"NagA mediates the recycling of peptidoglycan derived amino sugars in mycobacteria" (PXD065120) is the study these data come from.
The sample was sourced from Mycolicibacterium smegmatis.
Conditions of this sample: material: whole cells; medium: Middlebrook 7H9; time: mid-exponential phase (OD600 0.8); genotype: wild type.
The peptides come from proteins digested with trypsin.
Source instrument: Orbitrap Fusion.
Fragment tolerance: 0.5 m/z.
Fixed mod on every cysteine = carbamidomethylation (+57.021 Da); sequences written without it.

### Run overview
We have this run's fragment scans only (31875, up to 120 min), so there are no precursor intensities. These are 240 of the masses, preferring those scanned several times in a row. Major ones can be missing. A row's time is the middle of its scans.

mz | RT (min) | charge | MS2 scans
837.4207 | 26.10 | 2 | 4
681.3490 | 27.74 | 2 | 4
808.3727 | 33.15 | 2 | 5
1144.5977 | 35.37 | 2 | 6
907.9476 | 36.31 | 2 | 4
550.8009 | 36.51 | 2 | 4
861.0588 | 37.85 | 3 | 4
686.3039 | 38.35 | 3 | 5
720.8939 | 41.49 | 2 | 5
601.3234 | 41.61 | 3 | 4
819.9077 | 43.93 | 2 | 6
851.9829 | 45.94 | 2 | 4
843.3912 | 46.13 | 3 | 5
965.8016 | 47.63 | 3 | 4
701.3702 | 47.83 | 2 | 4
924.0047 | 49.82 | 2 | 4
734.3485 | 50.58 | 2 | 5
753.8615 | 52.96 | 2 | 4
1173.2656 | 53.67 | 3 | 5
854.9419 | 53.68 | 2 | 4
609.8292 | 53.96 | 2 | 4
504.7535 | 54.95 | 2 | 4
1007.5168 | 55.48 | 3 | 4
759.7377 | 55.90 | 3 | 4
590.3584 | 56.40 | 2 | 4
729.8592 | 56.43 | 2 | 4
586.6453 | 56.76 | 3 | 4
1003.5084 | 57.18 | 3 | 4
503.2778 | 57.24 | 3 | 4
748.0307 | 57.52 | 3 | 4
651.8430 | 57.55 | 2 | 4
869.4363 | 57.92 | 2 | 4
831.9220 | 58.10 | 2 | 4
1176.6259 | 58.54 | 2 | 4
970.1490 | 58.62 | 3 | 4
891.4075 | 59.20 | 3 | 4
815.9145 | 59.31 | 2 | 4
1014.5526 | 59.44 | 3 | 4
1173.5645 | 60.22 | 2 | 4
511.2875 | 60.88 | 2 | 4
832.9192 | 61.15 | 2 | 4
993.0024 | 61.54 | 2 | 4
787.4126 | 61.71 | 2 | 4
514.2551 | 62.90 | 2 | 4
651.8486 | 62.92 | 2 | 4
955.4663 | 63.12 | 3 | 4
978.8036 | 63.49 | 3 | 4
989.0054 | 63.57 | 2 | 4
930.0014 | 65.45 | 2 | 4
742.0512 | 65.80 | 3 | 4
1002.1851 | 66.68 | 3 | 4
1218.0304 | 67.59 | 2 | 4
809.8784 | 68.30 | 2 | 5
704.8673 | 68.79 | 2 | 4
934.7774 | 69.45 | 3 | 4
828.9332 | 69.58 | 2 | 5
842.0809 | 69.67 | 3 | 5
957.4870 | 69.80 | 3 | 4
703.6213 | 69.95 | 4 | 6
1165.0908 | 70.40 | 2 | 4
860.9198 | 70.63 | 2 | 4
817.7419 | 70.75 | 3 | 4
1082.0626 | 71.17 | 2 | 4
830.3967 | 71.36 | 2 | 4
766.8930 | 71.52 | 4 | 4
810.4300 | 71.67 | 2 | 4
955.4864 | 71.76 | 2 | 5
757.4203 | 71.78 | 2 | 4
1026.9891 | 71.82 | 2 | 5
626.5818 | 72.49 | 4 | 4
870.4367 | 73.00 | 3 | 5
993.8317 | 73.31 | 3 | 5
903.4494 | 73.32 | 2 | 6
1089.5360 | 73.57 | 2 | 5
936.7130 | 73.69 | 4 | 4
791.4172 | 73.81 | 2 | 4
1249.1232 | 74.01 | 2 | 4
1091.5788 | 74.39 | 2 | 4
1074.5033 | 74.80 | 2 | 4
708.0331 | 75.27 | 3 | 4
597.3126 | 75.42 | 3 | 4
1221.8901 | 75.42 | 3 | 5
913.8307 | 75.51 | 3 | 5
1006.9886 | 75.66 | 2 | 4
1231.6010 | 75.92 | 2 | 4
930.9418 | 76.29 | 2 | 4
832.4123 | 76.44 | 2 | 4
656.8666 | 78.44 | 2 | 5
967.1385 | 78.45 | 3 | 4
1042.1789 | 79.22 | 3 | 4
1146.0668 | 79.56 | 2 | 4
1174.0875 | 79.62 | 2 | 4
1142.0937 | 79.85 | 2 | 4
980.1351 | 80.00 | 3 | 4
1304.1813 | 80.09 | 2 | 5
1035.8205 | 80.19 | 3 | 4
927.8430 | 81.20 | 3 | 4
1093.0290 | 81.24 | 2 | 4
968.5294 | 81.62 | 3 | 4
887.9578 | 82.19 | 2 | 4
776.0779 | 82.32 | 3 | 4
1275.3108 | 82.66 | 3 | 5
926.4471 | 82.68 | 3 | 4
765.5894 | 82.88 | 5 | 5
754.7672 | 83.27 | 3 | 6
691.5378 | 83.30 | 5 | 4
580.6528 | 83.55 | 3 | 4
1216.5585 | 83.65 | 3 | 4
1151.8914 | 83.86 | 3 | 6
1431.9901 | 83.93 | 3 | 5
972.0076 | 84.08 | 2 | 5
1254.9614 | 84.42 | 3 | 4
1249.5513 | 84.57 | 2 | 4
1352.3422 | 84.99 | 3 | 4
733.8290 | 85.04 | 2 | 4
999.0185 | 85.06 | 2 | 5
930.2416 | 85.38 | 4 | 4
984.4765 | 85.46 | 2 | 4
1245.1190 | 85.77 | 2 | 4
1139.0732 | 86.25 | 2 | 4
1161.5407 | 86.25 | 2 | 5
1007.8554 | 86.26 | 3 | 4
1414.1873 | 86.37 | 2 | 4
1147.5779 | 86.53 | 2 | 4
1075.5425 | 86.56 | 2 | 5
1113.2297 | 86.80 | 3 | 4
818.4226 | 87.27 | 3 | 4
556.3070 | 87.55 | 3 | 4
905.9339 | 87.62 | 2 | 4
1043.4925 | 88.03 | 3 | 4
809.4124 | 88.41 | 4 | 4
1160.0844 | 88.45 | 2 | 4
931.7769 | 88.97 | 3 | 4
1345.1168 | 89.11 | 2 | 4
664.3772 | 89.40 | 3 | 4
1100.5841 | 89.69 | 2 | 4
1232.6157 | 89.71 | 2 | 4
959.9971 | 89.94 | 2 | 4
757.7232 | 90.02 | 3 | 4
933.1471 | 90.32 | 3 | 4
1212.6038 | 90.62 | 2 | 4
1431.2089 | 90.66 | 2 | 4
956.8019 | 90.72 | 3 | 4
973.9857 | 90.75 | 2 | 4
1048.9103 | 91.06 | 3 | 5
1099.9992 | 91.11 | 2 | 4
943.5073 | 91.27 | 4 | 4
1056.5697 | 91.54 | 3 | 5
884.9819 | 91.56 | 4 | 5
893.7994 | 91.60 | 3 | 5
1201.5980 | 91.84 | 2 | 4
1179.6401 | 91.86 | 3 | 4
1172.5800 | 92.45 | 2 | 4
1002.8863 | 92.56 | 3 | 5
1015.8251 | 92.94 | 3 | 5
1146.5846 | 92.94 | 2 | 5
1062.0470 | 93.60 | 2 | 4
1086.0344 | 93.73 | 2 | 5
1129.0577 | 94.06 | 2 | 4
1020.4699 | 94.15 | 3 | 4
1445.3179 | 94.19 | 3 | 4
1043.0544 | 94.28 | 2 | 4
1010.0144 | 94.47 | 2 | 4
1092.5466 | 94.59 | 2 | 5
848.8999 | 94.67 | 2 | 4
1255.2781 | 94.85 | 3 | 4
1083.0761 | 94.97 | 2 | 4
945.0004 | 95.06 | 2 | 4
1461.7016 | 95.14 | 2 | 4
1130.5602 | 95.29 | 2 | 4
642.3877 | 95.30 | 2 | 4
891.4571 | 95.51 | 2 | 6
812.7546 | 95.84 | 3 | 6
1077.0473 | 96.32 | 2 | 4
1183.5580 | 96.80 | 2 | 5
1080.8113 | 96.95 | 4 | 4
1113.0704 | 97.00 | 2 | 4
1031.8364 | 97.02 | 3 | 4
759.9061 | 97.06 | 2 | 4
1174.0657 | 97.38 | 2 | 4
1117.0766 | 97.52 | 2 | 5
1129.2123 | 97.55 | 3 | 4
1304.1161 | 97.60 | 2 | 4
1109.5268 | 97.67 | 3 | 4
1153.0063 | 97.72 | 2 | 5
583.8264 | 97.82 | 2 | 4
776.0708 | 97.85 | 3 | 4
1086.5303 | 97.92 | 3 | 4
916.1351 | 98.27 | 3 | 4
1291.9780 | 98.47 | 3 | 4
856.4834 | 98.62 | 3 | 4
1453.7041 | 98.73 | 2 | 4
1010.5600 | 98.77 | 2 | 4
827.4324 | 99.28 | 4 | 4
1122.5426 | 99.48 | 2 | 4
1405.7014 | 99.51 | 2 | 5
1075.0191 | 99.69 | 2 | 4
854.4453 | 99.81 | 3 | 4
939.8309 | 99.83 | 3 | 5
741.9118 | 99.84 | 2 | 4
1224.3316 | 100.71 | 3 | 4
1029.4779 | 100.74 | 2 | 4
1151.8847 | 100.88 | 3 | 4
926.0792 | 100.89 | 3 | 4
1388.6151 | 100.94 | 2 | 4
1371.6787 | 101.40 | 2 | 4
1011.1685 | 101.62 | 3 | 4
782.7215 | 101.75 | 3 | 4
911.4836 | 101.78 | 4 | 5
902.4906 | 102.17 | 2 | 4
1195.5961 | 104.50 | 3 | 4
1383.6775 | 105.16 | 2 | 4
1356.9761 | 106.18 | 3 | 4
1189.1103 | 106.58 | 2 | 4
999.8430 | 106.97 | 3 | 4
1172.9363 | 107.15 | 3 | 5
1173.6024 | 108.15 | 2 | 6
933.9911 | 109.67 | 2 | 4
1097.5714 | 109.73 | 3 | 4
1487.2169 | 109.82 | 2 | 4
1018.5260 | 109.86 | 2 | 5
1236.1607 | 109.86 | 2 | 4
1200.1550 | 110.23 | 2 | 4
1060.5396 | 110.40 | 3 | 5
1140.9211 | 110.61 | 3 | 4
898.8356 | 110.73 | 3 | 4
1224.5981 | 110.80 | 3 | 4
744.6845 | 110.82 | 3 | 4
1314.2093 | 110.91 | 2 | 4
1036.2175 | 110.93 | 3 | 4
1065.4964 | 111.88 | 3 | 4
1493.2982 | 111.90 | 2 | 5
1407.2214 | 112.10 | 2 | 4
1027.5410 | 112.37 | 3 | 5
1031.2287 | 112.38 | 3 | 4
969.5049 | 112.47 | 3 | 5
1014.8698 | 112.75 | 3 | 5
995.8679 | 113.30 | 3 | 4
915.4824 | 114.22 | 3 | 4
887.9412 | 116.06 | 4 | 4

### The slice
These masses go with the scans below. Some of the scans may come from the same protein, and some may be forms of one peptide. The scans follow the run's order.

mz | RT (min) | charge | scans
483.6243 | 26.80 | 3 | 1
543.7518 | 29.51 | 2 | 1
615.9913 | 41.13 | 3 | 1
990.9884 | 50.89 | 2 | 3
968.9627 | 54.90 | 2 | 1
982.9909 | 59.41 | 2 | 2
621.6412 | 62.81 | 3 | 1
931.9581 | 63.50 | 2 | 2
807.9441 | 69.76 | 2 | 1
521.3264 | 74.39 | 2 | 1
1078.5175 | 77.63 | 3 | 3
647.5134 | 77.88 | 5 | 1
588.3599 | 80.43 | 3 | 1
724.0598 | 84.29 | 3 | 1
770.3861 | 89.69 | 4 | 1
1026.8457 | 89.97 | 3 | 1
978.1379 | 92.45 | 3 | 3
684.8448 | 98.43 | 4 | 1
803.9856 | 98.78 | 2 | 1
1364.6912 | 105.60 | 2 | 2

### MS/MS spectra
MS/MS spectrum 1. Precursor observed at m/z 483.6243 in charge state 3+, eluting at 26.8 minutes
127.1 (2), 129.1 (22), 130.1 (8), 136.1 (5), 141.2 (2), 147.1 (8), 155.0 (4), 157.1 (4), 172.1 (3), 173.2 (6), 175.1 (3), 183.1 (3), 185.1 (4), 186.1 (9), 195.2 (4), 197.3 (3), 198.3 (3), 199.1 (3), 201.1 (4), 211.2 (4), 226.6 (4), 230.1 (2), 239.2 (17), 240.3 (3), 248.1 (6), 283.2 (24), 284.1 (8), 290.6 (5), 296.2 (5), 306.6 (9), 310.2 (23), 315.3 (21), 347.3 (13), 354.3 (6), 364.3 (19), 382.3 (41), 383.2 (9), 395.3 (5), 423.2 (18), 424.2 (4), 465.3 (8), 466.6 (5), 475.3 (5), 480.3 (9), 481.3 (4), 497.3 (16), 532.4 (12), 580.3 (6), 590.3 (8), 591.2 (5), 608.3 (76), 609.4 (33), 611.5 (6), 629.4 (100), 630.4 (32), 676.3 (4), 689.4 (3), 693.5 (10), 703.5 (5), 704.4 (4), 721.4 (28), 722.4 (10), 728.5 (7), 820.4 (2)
Labelled peaks:
m/z 147.1: y(1)
m/z 248.1: y(2)
m/z 347.3: y(3)
m/z 475.3: y(4)
m/z 532.4: y(5)
m/z 629.4: y(6)
m/z 315.3: y(6)++
m/z 728.5: y(7)
m/z 239.2: b(2)
m/z 310.2: b(3)
m/z 423.2: b(4)
m/z 480.3: b(5)
m/z 608.3: b(6)
m/z 721.4: b(7)
m/z 820.4: b(8)
m/z 129.1: y(1)-H2O
m/z 230.1: y(2)-H2O
m/z 590.3: b(6)-H2O
m/z 703.5: b(7)-H2O
m/z 211.2: a(2)
m/z 424.2: b(4) iso1
m/z 609.4: b(6) iso1
m/z 630.4: y(6) iso1
m/z 722.4: b(7) iso1
Putative peptide: THAIGQIVPGKVTK, probability 99%

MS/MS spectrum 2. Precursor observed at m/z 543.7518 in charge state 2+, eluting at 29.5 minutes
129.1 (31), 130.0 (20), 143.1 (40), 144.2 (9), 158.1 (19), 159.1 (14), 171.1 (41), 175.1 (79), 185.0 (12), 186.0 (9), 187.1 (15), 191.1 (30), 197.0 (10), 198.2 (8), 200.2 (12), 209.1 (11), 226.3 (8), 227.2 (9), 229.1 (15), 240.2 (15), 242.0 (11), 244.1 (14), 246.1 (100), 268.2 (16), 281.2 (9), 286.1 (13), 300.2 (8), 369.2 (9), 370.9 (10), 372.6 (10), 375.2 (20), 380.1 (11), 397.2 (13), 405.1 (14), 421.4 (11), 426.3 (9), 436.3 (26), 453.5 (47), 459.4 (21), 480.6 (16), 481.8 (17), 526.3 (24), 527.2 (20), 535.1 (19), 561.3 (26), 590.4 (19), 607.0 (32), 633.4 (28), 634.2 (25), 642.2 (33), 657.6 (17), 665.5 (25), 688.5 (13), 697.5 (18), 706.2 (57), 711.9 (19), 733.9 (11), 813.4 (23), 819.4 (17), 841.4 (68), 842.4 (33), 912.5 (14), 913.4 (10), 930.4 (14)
Labelled peaks:
m/z 175.1: y(1)
m/z 246.1: y(2)
m/z 375.2: y(3)
m/z 561.3: y(4)
m/z 281.2: y(4)++
m/z 819.4: y(6)
m/z 268.2: b(2)
m/z 397.2: b(3)
m/z 526.3: b(4)
m/z 841.4: b(6)
m/z 912.5: b(7)
m/z 158.1: y(1)-NH3
m/z 229.1: y(2)-NH3
m/z 240.2: a(2)
m/z 369.2: a(3)
m/z 159.1: imm W
m/z 842.4: b(6) iso1
m/z 913.4: b(7) iso1
Putative peptide: (pyro)-QREEWEAR, probability 99%

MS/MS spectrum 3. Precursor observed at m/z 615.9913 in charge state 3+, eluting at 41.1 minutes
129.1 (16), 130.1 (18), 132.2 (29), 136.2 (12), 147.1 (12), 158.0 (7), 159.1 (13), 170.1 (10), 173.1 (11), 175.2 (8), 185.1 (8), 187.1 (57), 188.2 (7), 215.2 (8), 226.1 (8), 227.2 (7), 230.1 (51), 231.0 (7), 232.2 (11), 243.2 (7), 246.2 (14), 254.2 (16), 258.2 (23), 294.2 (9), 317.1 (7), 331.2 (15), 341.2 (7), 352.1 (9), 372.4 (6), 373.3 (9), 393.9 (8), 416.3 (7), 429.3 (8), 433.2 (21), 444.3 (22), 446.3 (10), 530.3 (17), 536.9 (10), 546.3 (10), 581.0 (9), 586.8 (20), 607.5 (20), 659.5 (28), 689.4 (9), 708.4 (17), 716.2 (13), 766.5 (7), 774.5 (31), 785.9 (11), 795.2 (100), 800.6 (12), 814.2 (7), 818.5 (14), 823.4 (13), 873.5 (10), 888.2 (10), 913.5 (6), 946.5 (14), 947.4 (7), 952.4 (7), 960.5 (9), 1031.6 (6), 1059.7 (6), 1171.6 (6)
Labelled peaks:
m/z 147.1: y(1)
m/z 246.2: y(2)
m/z 317.1: y(3)
m/z 446.3: y(4)
m/z 689.4: y(6)
m/z 818.5: y(7)
m/z 946.5: y(8)
m/z 1059.7: y(9)
m/z 530.3: y(9)++
m/z 659.5: y(11)++
m/z 716.2: y(12)++
m/z 766.5: y(13)++
m/z 795.2: y(14)++
m/z 888.2: y(15)++
m/z 258.2: b(2)
m/z 416.3: b(4)
m/z 129.1: y(1)-H2O
m/z 130.1: y(1)-NH3
m/z 1171.6: y(10)-NH3
m/z 230.1: a(2)
m/z 429.3: y(4)-NH3 or b(11)+++
m/z 159.1: imm W
m/z 947.4: y(8) iso1
Putative peptide: AWGTIEELKEKDEAVK, probability 99%

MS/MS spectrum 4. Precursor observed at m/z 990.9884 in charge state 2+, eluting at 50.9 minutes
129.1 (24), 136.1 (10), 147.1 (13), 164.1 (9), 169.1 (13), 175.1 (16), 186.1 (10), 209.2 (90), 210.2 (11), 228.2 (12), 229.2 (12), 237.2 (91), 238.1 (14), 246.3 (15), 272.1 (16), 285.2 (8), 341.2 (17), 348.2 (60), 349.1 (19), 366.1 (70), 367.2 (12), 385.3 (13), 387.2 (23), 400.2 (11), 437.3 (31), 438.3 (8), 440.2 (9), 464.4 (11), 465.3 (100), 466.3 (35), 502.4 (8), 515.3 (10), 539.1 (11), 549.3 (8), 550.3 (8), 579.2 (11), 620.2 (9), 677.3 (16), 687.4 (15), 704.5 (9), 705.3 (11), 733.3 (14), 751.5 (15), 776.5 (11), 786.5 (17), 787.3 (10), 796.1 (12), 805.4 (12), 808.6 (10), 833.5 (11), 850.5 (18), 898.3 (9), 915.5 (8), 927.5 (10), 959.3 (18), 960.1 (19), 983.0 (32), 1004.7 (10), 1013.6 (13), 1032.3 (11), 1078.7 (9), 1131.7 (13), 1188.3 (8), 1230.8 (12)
Labelled peaks:
m/z 147.1: y(1)
m/z 246.3: y(2)
m/z 464.4: y(4)
m/z 579.2: y(5)
m/z 751.5: y(7)
m/z 850.5: y(8)
m/z 808.6: y(15)++
m/z 237.2: b(2)
m/z 366.1: b(3)
m/z 465.3: b(4)
m/z 677.3: b(6)
m/z 805.4: b(7)
m/z 1131.7: b(10)
m/z 1230.8: b(11)
m/z 129.1: y(1)-H2O
m/z 228.2: y(2)-H2O
m/z 229.2: y(2)-NH3
m/z 833.5: y(8)-NH3
m/z 348.2: b(3)-H2O
m/z 209.2: a(2)
m/z 437.3: a(4)
m/z 367.2: b(3) iso1
m/z 466.3: b(4) iso1
Putative peptide: HVEVPDQVVQVGDDAM(ox)VK, probability 99%

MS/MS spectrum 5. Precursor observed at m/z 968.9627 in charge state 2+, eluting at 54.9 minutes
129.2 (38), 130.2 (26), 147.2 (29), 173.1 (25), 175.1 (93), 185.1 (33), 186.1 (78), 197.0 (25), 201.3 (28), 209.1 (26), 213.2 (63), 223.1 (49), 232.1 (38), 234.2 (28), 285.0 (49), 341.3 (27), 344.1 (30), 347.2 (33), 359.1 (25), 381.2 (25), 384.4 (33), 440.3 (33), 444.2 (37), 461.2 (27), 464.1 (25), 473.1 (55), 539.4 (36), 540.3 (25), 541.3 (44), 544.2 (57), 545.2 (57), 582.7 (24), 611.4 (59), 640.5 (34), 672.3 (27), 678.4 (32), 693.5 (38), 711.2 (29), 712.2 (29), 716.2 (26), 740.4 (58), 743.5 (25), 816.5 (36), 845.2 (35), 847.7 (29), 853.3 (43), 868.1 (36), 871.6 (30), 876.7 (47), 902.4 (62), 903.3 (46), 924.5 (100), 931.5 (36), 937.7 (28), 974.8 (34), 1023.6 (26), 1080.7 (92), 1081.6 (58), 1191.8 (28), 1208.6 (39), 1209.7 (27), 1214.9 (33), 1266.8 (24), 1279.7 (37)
Labelled peaks:
m/z 175.1: y(1)
m/z 540.3: y(4)
m/z 611.4: y(5)
m/z 740.4: y(6)
m/z 924.5: y(8)
m/z 1023.6: y(9)
m/z 1080.7: y(10)
m/z 1208.6: y(11)
m/z 1279.7: y(12)
m/z 640.5: y(12)++
m/z 876.7: y(16)++
m/z 186.1: b(2)
m/z 381.2: b(4)-NH3
m/z 711.2: b(7)-H2O
m/z 712.2: b(7)-NH3
m/z 1081.6: y(10) iso1
m/z 1209.7: y(11) iso1
Putative peptide: ANPDMEAQGVAIEAHLDR, probability 99%

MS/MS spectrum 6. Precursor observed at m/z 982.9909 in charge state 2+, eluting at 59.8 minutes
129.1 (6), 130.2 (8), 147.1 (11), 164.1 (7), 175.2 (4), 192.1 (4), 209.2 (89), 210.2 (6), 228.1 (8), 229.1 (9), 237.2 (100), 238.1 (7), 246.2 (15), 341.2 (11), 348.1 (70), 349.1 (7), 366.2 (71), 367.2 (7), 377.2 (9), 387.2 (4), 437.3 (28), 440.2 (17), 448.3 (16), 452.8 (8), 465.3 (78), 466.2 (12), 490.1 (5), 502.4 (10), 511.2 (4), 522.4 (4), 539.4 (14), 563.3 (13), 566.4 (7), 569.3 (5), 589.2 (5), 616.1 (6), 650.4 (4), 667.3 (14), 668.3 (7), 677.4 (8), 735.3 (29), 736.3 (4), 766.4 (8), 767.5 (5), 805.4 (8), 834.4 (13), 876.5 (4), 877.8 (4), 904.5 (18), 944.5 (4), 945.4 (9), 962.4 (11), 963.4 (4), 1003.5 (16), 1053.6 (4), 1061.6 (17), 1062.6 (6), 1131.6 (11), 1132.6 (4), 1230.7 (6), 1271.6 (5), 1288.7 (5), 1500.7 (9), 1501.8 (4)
Relative to scan 4, this peptide measures about 15.99 Da lighter. Shared peaks include scan 4's b(3), b(4), b(6), b(7), b(10), b(11), y(1) and y(2). Shifted by that mass: that scan's y(4) to 448.3, y(5) to 563.3, y(7) to 735.3, y(8) to 834.4.
Labelled peaks:
m/z 147.1: y(1)
m/z 246.2: y(2)
m/z 377.2: y(3)
m/z 448.3: y(4)
m/z 563.3: y(5)
m/z 735.3: y(7)
m/z 834.4: y(8)
m/z 962.4: y(9)
m/z 1061.6: y(10)
m/z 1288.7: y(12)
m/z 1500.7: y(14)
m/z 237.2: b(2)
m/z 366.2: b(3)
m/z 465.3: b(4)
m/z 677.4: b(6)
m/z 805.4: b(7)
m/z 904.5: b(8)
m/z 1003.5: b(9)
m/z 502.4: b(9)++
m/z 1131.6: b(10)
m/z 566.4: b(10)++
m/z 1230.7: b(11)
m/z 129.1: y(1)-H2O
m/z 130.2: y(1)-NH3
m/z 228.1: y(2)-H2O
m/z 229.1: y(2)-NH3
m/z 944.5: y(9)-H2O
m/z 945.4: y(9)-NH3
m/z 522.4: y(10)-H2O++
m/z 1271.6: y(12)-NH3
m/z 348.1: b(3)-H2O
m/z 209.2: a(2)
m/z 437.3: a(4)
m/z 876.5: a(8)
m/z 367.2: b(3) iso1
m/z 466.2: b(4) iso1
m/z 736.3: y(7) iso1
m/z 963.4: y(9) iso1
m/z 1062.6: y(10) iso1
m/z 1132.6: b(10) iso1
m/z 1501.8: y(14) iso1
Putative peptide: HVEVPDQVVQVGDDAMVK, probability 99%

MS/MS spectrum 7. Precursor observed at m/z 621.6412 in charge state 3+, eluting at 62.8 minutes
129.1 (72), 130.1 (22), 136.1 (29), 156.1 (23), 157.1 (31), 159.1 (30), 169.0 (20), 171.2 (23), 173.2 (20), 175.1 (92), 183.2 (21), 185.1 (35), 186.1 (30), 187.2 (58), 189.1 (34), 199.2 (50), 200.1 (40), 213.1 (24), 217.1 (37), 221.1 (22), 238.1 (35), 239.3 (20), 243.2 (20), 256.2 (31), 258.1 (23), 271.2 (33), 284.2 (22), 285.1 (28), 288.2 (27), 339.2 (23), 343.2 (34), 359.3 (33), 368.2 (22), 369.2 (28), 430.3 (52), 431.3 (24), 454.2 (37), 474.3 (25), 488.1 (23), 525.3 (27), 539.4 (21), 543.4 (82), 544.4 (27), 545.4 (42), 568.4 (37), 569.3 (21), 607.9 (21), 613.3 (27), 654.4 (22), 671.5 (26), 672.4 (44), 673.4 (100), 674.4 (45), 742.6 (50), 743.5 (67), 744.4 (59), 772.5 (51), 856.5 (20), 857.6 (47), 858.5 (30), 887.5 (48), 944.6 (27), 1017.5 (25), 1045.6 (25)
Labelled peaks:
m/z 175.1: y(1)
m/z 288.2: y(2)
m/z 359.3: y(3)
m/z 430.3: y(4)
m/z 543.4: y(5)
m/z 671.5: y(6)
m/z 742.6: y(7)
m/z 857.6: y(8)
m/z 944.6: y(9)
m/z 672.4: y(14)++
m/z 217.1: b(2)
m/z 368.2: b(8)++
m/z 525.3: y(5)-H2O
m/z 654.4: y(6)-NH3
m/z 189.1: a(2)
m/z 544.4: y(5) iso1
m/z 858.5: y(8) iso1
Putative peptide: SEESSGGTLASDAQLAALR, probability 99%

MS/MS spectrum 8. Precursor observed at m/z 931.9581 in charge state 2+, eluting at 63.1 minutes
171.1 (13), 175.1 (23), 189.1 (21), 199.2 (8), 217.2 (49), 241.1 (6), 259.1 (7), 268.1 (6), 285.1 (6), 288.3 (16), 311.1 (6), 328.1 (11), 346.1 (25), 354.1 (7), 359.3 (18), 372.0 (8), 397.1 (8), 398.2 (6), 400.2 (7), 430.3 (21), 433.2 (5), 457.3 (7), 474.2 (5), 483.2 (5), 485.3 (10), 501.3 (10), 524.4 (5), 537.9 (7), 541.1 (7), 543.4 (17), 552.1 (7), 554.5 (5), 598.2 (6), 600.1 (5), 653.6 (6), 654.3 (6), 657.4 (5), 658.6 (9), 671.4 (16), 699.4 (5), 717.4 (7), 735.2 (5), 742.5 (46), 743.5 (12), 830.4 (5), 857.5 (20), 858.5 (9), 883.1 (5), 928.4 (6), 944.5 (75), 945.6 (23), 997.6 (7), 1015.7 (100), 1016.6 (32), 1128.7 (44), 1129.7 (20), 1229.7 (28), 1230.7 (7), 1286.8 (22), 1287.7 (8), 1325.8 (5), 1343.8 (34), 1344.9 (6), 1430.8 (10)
The same neutral mass as scan 7, at another charge and at about the same time. Recurring here: scan 7's y(2), y(3), y(4), y(5), y(6), y(7), y(8) and y(9).
Labelled peaks:
m/z 175.1: y(1)
m/z 288.3: y(2)
m/z 359.3: y(3)
m/z 430.3: y(4)
m/z 543.4: y(5)
m/z 671.4: y(6)
m/z 742.5: y(7)
m/z 857.5: y(8)
m/z 944.5: y(9)
m/z 1015.7: y(10)
m/z 1128.7: y(11)
m/z 1229.7: y(12)
m/z 1286.8: y(13)
m/z 1343.8: y(14)
m/z 1430.8: y(15)
m/z 217.2: b(2)
m/z 346.1: b(3)
m/z 433.2: b(4)
m/z 735.2: b(8)
m/z 653.6: y(6)-H2O
m/z 997.6: y(10)-H2O
m/z 1325.8: y(14)-H2O
m/z 199.2: b(2)-H2O
m/z 328.1: b(3)-H2O
m/z 717.4: b(8)-H2O
m/z 830.4: b(9)-H2O
m/z 189.1: a(2)
m/z 743.5: y(7) iso1
m/z 858.5: y(8) iso1
m/z 945.6: y(9) iso1
m/z 1016.6: y(10) iso1
m/z 1129.7: y(11) iso1
m/z 1230.7: y(12) iso1
m/z 1287.7: y(13) iso1
m/z 1344.9: y(14) iso1
Putative peptide: SEESSGGTLASDAQLAALR, probability 99%

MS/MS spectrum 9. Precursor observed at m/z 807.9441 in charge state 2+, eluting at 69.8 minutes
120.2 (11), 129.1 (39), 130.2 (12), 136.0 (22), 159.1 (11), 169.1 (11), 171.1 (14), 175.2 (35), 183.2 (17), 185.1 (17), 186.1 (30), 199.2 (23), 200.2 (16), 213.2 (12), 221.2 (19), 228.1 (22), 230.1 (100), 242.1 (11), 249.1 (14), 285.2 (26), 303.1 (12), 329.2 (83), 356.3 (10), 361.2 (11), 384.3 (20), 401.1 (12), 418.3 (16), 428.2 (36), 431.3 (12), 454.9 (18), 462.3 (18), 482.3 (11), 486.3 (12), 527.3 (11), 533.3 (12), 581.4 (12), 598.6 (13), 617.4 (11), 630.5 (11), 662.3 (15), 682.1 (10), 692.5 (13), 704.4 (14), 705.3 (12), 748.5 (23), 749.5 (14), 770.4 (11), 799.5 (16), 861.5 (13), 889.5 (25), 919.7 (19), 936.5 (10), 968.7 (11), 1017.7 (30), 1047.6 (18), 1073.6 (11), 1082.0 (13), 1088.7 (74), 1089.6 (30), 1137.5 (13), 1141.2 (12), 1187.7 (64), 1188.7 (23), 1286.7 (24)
Labelled peaks:
m/z 175.2: y(1)
m/z 462.3: y(4)
m/z 662.3: y(6)
m/z 889.5: y(8)
m/z 1017.7: y(9)
m/z 1088.7: y(10)
m/z 1187.7: y(11)
m/z 1286.7: y(12)
m/z 230.1: b(2)
m/z 329.2: b(3)
m/z 428.2: b(4)
m/z 527.3: b(5)
m/z 213.2: b(2)-NH3
m/z 581.4: b(6)-NH3
m/z 936.5: b(9)-NH3
m/z 1089.6: y(10) iso1
m/z 1188.7: y(11) iso1
Putative peptide: DNVVVAQNLTVSSLR, probability 99%

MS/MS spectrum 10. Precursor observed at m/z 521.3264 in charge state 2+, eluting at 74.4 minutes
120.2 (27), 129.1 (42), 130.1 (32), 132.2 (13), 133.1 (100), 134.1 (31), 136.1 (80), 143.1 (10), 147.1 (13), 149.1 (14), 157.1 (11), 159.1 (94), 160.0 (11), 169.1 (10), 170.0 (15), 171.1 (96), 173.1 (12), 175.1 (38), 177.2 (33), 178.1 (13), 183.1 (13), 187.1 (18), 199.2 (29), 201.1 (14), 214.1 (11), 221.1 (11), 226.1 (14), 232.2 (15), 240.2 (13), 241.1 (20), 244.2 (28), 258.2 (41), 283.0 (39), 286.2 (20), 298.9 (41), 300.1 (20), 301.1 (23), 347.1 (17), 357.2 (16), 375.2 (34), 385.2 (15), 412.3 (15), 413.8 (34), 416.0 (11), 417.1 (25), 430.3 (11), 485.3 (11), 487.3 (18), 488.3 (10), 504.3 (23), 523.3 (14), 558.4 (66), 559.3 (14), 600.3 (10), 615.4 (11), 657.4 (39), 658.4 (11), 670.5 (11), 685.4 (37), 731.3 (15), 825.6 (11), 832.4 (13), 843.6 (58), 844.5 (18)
Labelled peaks:
m/z 147.1: y(1)
m/z 430.3: y(4)
m/z 487.3: y(5)
m/z 244.2: y(5)++
m/z 558.4: y(6)
m/z 657.4: y(7)
m/z 843.6: y(8)
m/z 199.2: b(2)
m/z 385.2: b(3)
m/z 129.1: y(1)-H2O
m/z 412.3: y(4)-H2O
m/z 171.1: a(2)
m/z 357.2: a(3)
m/z 159.1: imm W
m/z 559.3: y(6) iso1
m/z 658.4: y(7) iso1
m/z 844.5: y(8) iso1
Putative peptide: VVWVAGGLLK, probability 99%

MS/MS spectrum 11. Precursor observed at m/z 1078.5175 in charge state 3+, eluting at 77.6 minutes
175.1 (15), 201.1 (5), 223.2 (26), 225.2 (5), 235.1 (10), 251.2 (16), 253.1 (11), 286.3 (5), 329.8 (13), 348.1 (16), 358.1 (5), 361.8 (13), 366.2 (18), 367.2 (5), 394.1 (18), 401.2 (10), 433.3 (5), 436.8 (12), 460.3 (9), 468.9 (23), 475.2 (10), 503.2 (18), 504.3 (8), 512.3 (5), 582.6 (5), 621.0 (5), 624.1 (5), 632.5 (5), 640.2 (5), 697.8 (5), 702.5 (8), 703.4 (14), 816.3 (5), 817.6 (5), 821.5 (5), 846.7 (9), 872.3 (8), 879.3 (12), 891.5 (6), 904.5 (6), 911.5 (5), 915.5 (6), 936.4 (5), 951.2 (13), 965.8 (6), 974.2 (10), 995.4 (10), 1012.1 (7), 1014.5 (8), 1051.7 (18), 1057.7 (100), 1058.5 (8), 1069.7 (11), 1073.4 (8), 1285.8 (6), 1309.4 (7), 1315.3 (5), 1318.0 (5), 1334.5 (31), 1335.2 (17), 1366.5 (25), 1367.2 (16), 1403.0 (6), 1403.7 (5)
Labelled peaks:
m/z 175.1: y(1)
m/z 460.3: y(3)
m/z 361.8: y(5)++
m/z 936.4: y(7)
m/z 468.9: y(7)++
m/z 632.5: y(10)++
m/z 846.7: y(14)++
m/z 1318.0: y(23)++
m/z 1366.5: y(24)++
m/z 995.4: y(26)+++
m/z 251.2: b(2)
m/z 366.2: b(3)
m/z 503.2: b(4)
m/z 816.3: b(7)
m/z 915.5: b(8)
m/z 1014.5: b(9)
m/z 821.5: b(15)++
m/z 348.1: b(3)-H2O
m/z 223.2: a(2)
m/z 367.2: b(3) iso1
Putative peptide: HIDHPSEVVQVGDEVTVEVLDVDM(ox)DRER, probability 99%

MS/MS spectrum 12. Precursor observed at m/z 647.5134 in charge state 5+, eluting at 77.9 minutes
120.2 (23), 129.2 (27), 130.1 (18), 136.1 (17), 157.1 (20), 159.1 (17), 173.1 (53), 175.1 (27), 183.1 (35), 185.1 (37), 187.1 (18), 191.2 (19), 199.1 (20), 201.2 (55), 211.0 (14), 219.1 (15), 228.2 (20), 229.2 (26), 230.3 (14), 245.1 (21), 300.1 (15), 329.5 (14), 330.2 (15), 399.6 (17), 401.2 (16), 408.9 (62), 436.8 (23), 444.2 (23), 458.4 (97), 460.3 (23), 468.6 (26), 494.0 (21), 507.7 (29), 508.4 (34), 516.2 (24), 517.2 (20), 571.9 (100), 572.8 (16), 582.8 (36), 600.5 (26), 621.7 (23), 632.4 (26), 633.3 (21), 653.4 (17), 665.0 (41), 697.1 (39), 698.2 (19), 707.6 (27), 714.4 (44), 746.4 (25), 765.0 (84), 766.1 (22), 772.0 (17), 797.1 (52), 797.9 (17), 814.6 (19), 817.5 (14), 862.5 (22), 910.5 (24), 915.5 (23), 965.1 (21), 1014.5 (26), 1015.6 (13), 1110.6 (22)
Same neutral mass as scan 11, in a different charge state and at about the same time. Shared peaks include scan 11's b(8), b(9), y(1), y(3) and y(10)++.
Labelled peaks:
m/z 175.1: y(1)
m/z 460.3: y(3)
m/z 582.8: y(9)++
m/z 632.4: y(10)++
m/z 697.1: y(11)++
m/z 746.4: y(12)++
m/z 797.1: y(13)++
m/z 665.0: y(17)+++
m/z 1110.6: y(19)++
m/z 600.5: b(5)
m/z 408.9: b(7)++
m/z 915.5: b(8)
m/z 458.4: b(8)++
m/z 1014.5: b(9)
m/z 571.9: b(10)++
m/z 707.6: b(13)++
m/z 772.0: b(14)++
m/z 157.1: y(1)-H2O
m/z 1015.6: b(9) iso1
Putative peptide: HIDHPSEVVQVGDEVTVEVLDVDM(ox)DRER, probability 99%

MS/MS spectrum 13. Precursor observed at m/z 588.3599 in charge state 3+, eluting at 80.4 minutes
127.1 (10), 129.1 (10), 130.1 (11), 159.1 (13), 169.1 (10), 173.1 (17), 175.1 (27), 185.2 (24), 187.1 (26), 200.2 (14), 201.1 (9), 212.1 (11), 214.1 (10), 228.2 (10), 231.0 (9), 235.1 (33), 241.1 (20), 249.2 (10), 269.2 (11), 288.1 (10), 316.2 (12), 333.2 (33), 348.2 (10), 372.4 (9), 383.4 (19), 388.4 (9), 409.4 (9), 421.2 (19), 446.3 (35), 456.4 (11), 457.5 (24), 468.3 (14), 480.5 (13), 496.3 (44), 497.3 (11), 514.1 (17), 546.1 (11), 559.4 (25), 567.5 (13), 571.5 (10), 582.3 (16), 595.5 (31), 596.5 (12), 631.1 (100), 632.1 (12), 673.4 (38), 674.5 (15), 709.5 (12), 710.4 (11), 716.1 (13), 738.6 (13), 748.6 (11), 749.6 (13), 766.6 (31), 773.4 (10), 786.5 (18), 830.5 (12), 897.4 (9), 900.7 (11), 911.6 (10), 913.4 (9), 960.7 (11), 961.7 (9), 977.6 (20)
Labelled peaks:
m/z 175.1: y(1)
m/z 333.2: y(3)
m/z 446.3: y(4)
m/z 559.4: y(5)
m/z 673.4: y(6)
m/z 786.5: y(7)
m/z 900.7: y(8)
m/z 496.3: b(4)
m/z 595.5: b(5)
m/z 709.5: b(6)
m/z 766.6: b(7)
m/z 977.6: b(9)
m/z 546.1: b(10)++
m/z 716.1: b(13)++
m/z 316.2: y(3)-NH3
m/z 567.5: a(5)
m/z 497.3: b(4) iso1
m/z 596.5: b(5) iso1
m/z 674.5: y(6) iso1
Putative peptide: RLLLVNGPNLNLLGTR, probability 99%

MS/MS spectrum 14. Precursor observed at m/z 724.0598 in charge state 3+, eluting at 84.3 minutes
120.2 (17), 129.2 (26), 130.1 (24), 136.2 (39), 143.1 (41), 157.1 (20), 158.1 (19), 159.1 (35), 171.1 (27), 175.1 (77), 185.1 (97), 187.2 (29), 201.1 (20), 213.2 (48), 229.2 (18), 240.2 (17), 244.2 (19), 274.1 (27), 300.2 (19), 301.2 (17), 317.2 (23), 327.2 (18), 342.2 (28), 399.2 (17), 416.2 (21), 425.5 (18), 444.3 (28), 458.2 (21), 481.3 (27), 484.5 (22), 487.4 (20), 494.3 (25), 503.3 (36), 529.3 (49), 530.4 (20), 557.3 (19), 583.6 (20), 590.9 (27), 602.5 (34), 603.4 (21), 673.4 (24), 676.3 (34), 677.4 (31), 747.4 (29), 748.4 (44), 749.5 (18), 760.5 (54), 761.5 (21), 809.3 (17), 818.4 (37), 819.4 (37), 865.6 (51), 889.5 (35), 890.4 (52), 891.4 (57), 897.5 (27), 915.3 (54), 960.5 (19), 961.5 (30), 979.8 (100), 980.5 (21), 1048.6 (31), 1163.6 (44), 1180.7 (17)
Labelled peaks:
m/z 175.1: y(1)
m/z 317.2: y(3)
m/z 503.3: y(5)
m/z 602.5: y(6)
m/z 673.4: y(7)
m/z 760.5: y(8)
m/z 891.4: y(9)
m/z 865.6: y(18)++
m/z 915.3: y(19)++
m/z 979.8: y(20)++
m/z 213.2: b(2)
m/z 342.2: b(3)
m/z 1180.7: b(12)
m/z 590.9: b(12)++
m/z 157.1: y(1)-H2O
m/z 229.2: y(2)-NH3
m/z 300.2: y(3)-NH3
m/z 889.5: b(9)-H2O
m/z 185.1: a(2)
m/z 761.5: y(8) iso1
Putative peptide: VIEVGGRPVSDAVMSAVVSAAR, probability 98%

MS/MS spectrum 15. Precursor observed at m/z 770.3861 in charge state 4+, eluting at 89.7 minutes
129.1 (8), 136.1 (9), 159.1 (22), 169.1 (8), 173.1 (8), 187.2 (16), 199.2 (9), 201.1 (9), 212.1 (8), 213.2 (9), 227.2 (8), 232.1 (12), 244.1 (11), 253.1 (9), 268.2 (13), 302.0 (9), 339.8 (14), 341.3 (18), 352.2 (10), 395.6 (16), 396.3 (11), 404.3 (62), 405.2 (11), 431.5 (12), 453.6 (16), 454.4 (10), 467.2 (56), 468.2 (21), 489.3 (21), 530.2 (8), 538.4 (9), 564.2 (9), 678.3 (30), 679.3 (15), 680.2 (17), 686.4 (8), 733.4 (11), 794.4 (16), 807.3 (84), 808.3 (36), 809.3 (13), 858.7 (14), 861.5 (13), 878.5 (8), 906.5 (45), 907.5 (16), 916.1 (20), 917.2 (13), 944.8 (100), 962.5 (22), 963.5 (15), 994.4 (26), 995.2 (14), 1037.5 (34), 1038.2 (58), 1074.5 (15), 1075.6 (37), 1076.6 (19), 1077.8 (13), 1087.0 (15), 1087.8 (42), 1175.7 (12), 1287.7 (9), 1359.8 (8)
Labelled peaks:
m/z 232.1: y(2)
m/z 489.3: y(4)
m/z 733.4: y(6)
m/z 861.5: y(7)
m/z 431.5: y(7)++
m/z 962.5: y(8)
m/z 1075.6: y(9)
m/z 1287.7: y(11)
m/z 794.4: y(14)++
m/z 858.7: y(15)++
m/z 916.1: y(16)++
m/z 944.8: y(17)++
m/z 994.4: y(18)++
m/z 1037.5: y(19)++
m/z 1087.0: y(20)++
m/z 253.1: b(2)
m/z 352.2: b(3)
m/z 467.2: b(4)
m/z 564.2: b(5)
m/z 678.3: b(6)
m/z 339.8: b(6)++
m/z 807.3: b(7)
m/z 404.3: b(7)++
m/z 906.5: b(8)
m/z 453.6: b(8)++
m/z 1359.8: b(25)++
m/z 1074.5: b(10)-H2O
m/z 878.5: a(8)
m/z 468.2: b(4) iso1
m/z 679.3: b(6) iso1
m/z 808.3: b(7) iso1
m/z 907.5: b(8) iso1
m/z 963.5: y(8) iso1
m/z 1076.6: y(9) iso1
Putative peptide: HDVDPNEVVSVGDEVEALVLTKEDKEGR, probability 99%

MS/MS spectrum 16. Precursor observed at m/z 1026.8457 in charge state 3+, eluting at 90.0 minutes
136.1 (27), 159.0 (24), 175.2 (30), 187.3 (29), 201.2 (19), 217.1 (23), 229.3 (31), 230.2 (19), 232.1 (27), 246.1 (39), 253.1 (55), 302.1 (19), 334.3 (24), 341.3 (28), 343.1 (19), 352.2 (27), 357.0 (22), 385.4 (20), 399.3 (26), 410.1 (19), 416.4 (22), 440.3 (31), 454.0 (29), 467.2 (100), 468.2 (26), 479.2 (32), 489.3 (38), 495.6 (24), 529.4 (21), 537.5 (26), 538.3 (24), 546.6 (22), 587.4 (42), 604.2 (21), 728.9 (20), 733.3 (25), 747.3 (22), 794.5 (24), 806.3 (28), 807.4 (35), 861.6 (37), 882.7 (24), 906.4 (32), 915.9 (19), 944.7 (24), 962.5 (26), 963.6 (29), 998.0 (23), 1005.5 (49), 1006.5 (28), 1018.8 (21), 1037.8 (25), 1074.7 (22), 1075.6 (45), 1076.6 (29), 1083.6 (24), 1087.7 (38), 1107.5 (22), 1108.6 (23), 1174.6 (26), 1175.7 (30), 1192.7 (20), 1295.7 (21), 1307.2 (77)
Same neutral mass as scan 15, at another charge and at about the same time. The peaks in common include that scan's y(4), y(6), y(7), y(8), y(9), y(16)++, y(17)++ and y(19)++.
Labelled peaks:
m/z 175.2: y(1)
m/z 232.1: y(2)
m/z 489.3: y(4)
m/z 604.2: y(5)
m/z 733.3: y(6)
m/z 861.6: y(7)
m/z 962.5: y(8)
m/z 1075.6: y(9)
m/z 915.9: y(16)++
m/z 944.7: y(17)++
m/z 1037.8: y(19)++
m/z 253.1: b(2)
m/z 352.2: b(3)
m/z 467.2: b(4)
m/z 807.4: b(7)
m/z 906.4: b(8)
m/z 454.0: b(8)++
m/z 1005.5: b(9)
m/z 747.3: b(14)++
m/z 1295.7: b(24)++
m/z 1174.6: y(10) or b(11)-NH3
m/z 468.2: b(4) iso1
m/z 1006.5: b(9) iso1
m/z 1076.6: y(9) iso1
Putative peptide: HDVDPNEVVSVGDEVEALVLTKEDKEGR, probability 99%

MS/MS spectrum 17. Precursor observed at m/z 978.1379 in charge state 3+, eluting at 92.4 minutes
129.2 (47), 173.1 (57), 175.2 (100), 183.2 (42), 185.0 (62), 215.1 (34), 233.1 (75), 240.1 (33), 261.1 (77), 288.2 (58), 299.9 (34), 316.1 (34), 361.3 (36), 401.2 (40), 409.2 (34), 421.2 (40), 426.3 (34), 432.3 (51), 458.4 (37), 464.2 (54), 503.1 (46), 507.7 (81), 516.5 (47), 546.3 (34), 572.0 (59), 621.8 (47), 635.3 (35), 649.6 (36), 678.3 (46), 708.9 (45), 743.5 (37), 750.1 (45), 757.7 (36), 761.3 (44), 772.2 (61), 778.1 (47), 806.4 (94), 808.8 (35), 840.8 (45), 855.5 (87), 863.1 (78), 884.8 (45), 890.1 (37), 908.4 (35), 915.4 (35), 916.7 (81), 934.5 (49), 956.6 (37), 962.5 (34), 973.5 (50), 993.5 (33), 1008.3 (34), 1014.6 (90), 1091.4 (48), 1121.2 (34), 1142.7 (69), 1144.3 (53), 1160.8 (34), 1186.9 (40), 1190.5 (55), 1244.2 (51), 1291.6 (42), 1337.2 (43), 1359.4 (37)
Against scan 12, this peptide measures about 301.14 Da lighter. Recurring here: scan 12's b(8), b(8)++, b(9), b(10)++, b(14)++ and y(1).
Labelled peaks:
m/z 175.2: y(1)
m/z 421.2: y(3)
m/z 635.3: y(5)
m/z 750.1: y(6)
m/z 962.5: y(8)
m/z 1091.4: y(9)
m/z 1190.5: y(10)
m/z 1291.6: y(11)
m/z 503.1: b(4)
m/z 915.4: b(8)
m/z 458.4: b(8)++
m/z 1014.6: b(9)
m/z 1142.7: b(10)
m/z 572.0: b(10)++
m/z 772.2: b(14)++
Putative peptide: HIDHPSEVVQVGDEVTVEVLDVDMDR, probability 99%

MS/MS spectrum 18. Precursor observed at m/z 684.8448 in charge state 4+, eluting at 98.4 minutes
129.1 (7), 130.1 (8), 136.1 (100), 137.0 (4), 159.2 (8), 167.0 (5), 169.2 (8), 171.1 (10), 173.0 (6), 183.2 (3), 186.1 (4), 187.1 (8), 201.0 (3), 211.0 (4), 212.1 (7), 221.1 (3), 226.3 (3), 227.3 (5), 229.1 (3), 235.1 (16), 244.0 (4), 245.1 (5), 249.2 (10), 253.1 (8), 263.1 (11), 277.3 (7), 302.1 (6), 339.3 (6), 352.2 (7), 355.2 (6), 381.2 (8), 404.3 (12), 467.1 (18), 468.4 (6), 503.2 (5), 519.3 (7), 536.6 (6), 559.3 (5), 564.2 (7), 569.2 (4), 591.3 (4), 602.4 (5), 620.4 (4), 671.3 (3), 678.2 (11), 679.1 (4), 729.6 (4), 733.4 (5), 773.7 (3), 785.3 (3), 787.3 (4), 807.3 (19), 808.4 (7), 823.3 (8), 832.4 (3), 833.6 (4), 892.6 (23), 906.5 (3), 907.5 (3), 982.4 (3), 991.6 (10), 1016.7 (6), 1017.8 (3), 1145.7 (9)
Compared with scan 16, this peptide measures about 342.17 Da lighter. Shared peaks include scan 16's b(2), b(3), b(4), b(7) and b(8). Moved by the same mass: scan 16's y(7) to 519.3 (y(4) here), y(8) to 620.4 (y(5) here), y(9) to 733.4 (y(6) here).
Labelled peaks:
m/z 519.3: y(4)
m/z 620.4: y(5)
m/z 733.4: y(6)
m/z 832.4: y(7)
m/z 1016.7: y(9)
m/z 1145.7: y(10)
m/z 253.1: b(2)
m/z 352.2: b(3)
m/z 467.1: b(4)
m/z 564.2: b(5)
m/z 678.2: b(6)
m/z 807.3: b(7)
m/z 404.3: b(7)++
m/z 906.5: b(8)
m/z 503.2: b(9)++
m/z 129.1: y(1)-H2O
m/z 130.1: y(1)-NH3
m/z 245.1: y(2)-NH3
m/z 235.1: b(2)-H2O
m/z 823.3: y(15)++ or y(23)-NH3+++
m/z 679.1: b(6) iso1
m/z 808.4: b(7) iso1
m/z 1017.8: y(9) iso1
Putative peptide: HDVDPNEVVSVGDEVEALVLTKEDK, probability 99%

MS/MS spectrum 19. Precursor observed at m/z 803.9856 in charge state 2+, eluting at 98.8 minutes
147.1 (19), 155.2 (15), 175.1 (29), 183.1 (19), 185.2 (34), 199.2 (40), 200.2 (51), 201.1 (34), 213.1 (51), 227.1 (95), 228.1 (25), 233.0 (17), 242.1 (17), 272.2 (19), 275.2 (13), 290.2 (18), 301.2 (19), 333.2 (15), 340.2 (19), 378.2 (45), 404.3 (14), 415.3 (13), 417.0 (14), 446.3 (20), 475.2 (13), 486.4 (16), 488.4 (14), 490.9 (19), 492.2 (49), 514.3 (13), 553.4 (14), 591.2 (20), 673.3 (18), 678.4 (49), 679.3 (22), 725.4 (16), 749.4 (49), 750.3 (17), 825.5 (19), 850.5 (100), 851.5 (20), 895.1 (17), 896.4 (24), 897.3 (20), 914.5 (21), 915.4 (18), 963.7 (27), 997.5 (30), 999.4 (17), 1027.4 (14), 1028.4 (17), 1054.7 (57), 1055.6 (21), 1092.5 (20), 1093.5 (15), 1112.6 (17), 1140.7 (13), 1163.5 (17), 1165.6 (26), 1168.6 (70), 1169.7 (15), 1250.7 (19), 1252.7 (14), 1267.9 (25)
Relative to scan 13, the neutral mass is about 156.10 Da lighter. The peaks in common include scan 13's y(1), y(3), y(4) and y(6). Moved by the same mass: scan 13's b(4) to 340.2 (b(3) here), b(6) to 553.4 (b(5) here).
Labelled peaks:
m/z 175.1: y(1)
m/z 333.2: y(3)
m/z 446.3: y(4)
m/z 673.3: y(6)
m/z 997.5: y(9)
m/z 1054.7: y(10)
m/z 1168.6: y(11)
m/z 1267.9: y(12)
m/z 227.1: b(2)
m/z 340.2: b(3)
m/z 553.4: b(5)
m/z 1250.7: y(12)-NH3
m/z 199.2: a(2)
m/z 1055.6: y(10) iso1
m/z 1169.7: y(11) iso1
Putative peptide: LLLVNGPNLNLLGTR, probability 99%

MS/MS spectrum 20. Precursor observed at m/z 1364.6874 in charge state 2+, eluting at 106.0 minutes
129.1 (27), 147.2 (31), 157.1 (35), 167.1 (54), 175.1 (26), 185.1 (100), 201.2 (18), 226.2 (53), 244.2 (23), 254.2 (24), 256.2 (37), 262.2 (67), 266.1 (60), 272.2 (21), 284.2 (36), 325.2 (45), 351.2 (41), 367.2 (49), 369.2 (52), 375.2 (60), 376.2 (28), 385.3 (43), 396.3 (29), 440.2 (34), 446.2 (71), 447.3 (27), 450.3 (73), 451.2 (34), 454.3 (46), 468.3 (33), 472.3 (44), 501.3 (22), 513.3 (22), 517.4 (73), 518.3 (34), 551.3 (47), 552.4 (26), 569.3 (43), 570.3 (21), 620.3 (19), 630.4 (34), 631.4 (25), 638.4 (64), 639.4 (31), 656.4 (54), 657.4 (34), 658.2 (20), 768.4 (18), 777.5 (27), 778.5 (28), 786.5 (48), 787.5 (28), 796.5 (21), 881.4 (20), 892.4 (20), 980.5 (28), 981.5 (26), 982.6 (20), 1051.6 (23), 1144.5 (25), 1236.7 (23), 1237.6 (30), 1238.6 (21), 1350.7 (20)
Labelled peaks:
m/z 147.2: y(1)
m/z 262.2: y(2)
m/z 375.2: y(3)
m/z 446.2: y(4)
m/z 517.4: y(5)
m/z 630.4: y(6)
m/z 777.5: y(7)
m/z 892.4: y(8)
m/z 1236.7: y(12)
m/z 185.1: b(2)
m/z 369.2: b(4)
m/z 468.3: b(5)
m/z 569.3: b(6)
m/z 656.4: b(7)
m/z 881.4: b(9)
m/z 980.5: b(10)
m/z 1051.6: b(11)
m/z 129.1: y(1)-H2O
m/z 244.2: y(2)-H2O
m/z 167.1: b(2)-H2O
m/z 351.2: b(4)-H2O
m/z 450.3: b(5)-H2O
m/z 551.3: b(6)-H2O
m/z 638.4: b(7)-H2O
m/z 157.1: a(2)
m/z 254.2: a(3)
m/z 447.3: y(4) iso1
m/z 518.3: y(5) iso1
m/z 570.3: b(6) iso1
m/z 639.4: b(7)-H2O iso1
Putative peptide: PSPSVTSPQVAVNDIGSAEDFLAAIDK, probability 99%

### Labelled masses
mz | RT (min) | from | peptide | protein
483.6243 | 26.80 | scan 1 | THAIGQIVPGKVTK | rpsA
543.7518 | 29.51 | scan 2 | (pyro)-QREEWEAR | rpsA
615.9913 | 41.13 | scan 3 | AWGTIEELKEKDEAVK | rpsA
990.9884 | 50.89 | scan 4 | HVEVPDQVVQVGDDAM(ox)VK | rpsA
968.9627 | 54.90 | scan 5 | ANPDMEAQGVAIEAHLDR | infB
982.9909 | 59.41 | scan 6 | HVEVPDQVVQVGDDAMVK | rpsA
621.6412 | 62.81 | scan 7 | SEESSGGTLASDAQLAALR | rpsA
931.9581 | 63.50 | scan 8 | SEESSGGTLASDAQLAALR | rpsA
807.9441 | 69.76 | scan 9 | DNVVVAQNLTVSSLR | infB
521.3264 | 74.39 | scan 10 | VVWVAGGLLK | murD
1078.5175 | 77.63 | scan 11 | HIDHPSEVVQVGDEVTVEVLDVDM(ox)DRER | rpsA
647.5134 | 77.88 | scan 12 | HIDHPSEVVQVGDEVTVEVLDVDM(ox)DRER | rpsA
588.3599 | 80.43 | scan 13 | RLLLVNGPNLNLLGTR | aroQ
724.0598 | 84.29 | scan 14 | VIEVGGRPVSDAVMSAVVSAAR | murD
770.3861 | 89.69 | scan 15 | HDVDPNEVVSVGDEVEALVLTKEDKEGR | rpsA
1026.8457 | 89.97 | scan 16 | HDVDPNEVVSVGDEVEALVLTKEDKEGR | rpsA
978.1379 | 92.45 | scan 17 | HIDHPSEVVQVGDEVTVEVLDVDMDR | rpsA
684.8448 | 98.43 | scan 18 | HDVDPNEVVSVGDEVEALVLTKEDK | rpsA
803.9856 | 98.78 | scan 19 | LLLVNGPNLNLLGTR | aroQ
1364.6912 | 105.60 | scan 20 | PSPSVTSPQVAVNDIGSAEDFLAAIDK | rpsA

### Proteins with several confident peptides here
- Scans 1, 2, 3, 4, 6, 7, 8, 11, 12, 15, 16, 17, 18 and 20: 10 peptides of Small ribosomal subunit protein bS1 (rpsA, A0QYY6). These scans cover residues 2-28, 72-99, 112-127, 244-271, 290-303, 330-347, 410-417 and 454-472 of its 479 residues.
- Scans 5 and 9: 2 peptides of Translation initiation factor IF-2 (infB, I7FJV9). These scans cover residues 605-622 and 879-893 of its 934 residues.
- Scans 10 and 14: 2 peptides of UDP-N-acetylmuramoylalanine--D-glutamate ligase (murD, A0R018). These scans cover residues 354-363 and 432-453 of its 493 residues.
- Scans 13 and 19: 2 peptides of 3-dehydroquinate dehydratase (aroQ, A0QTQ0). These scans cover residues 5-20 of its 145 residues.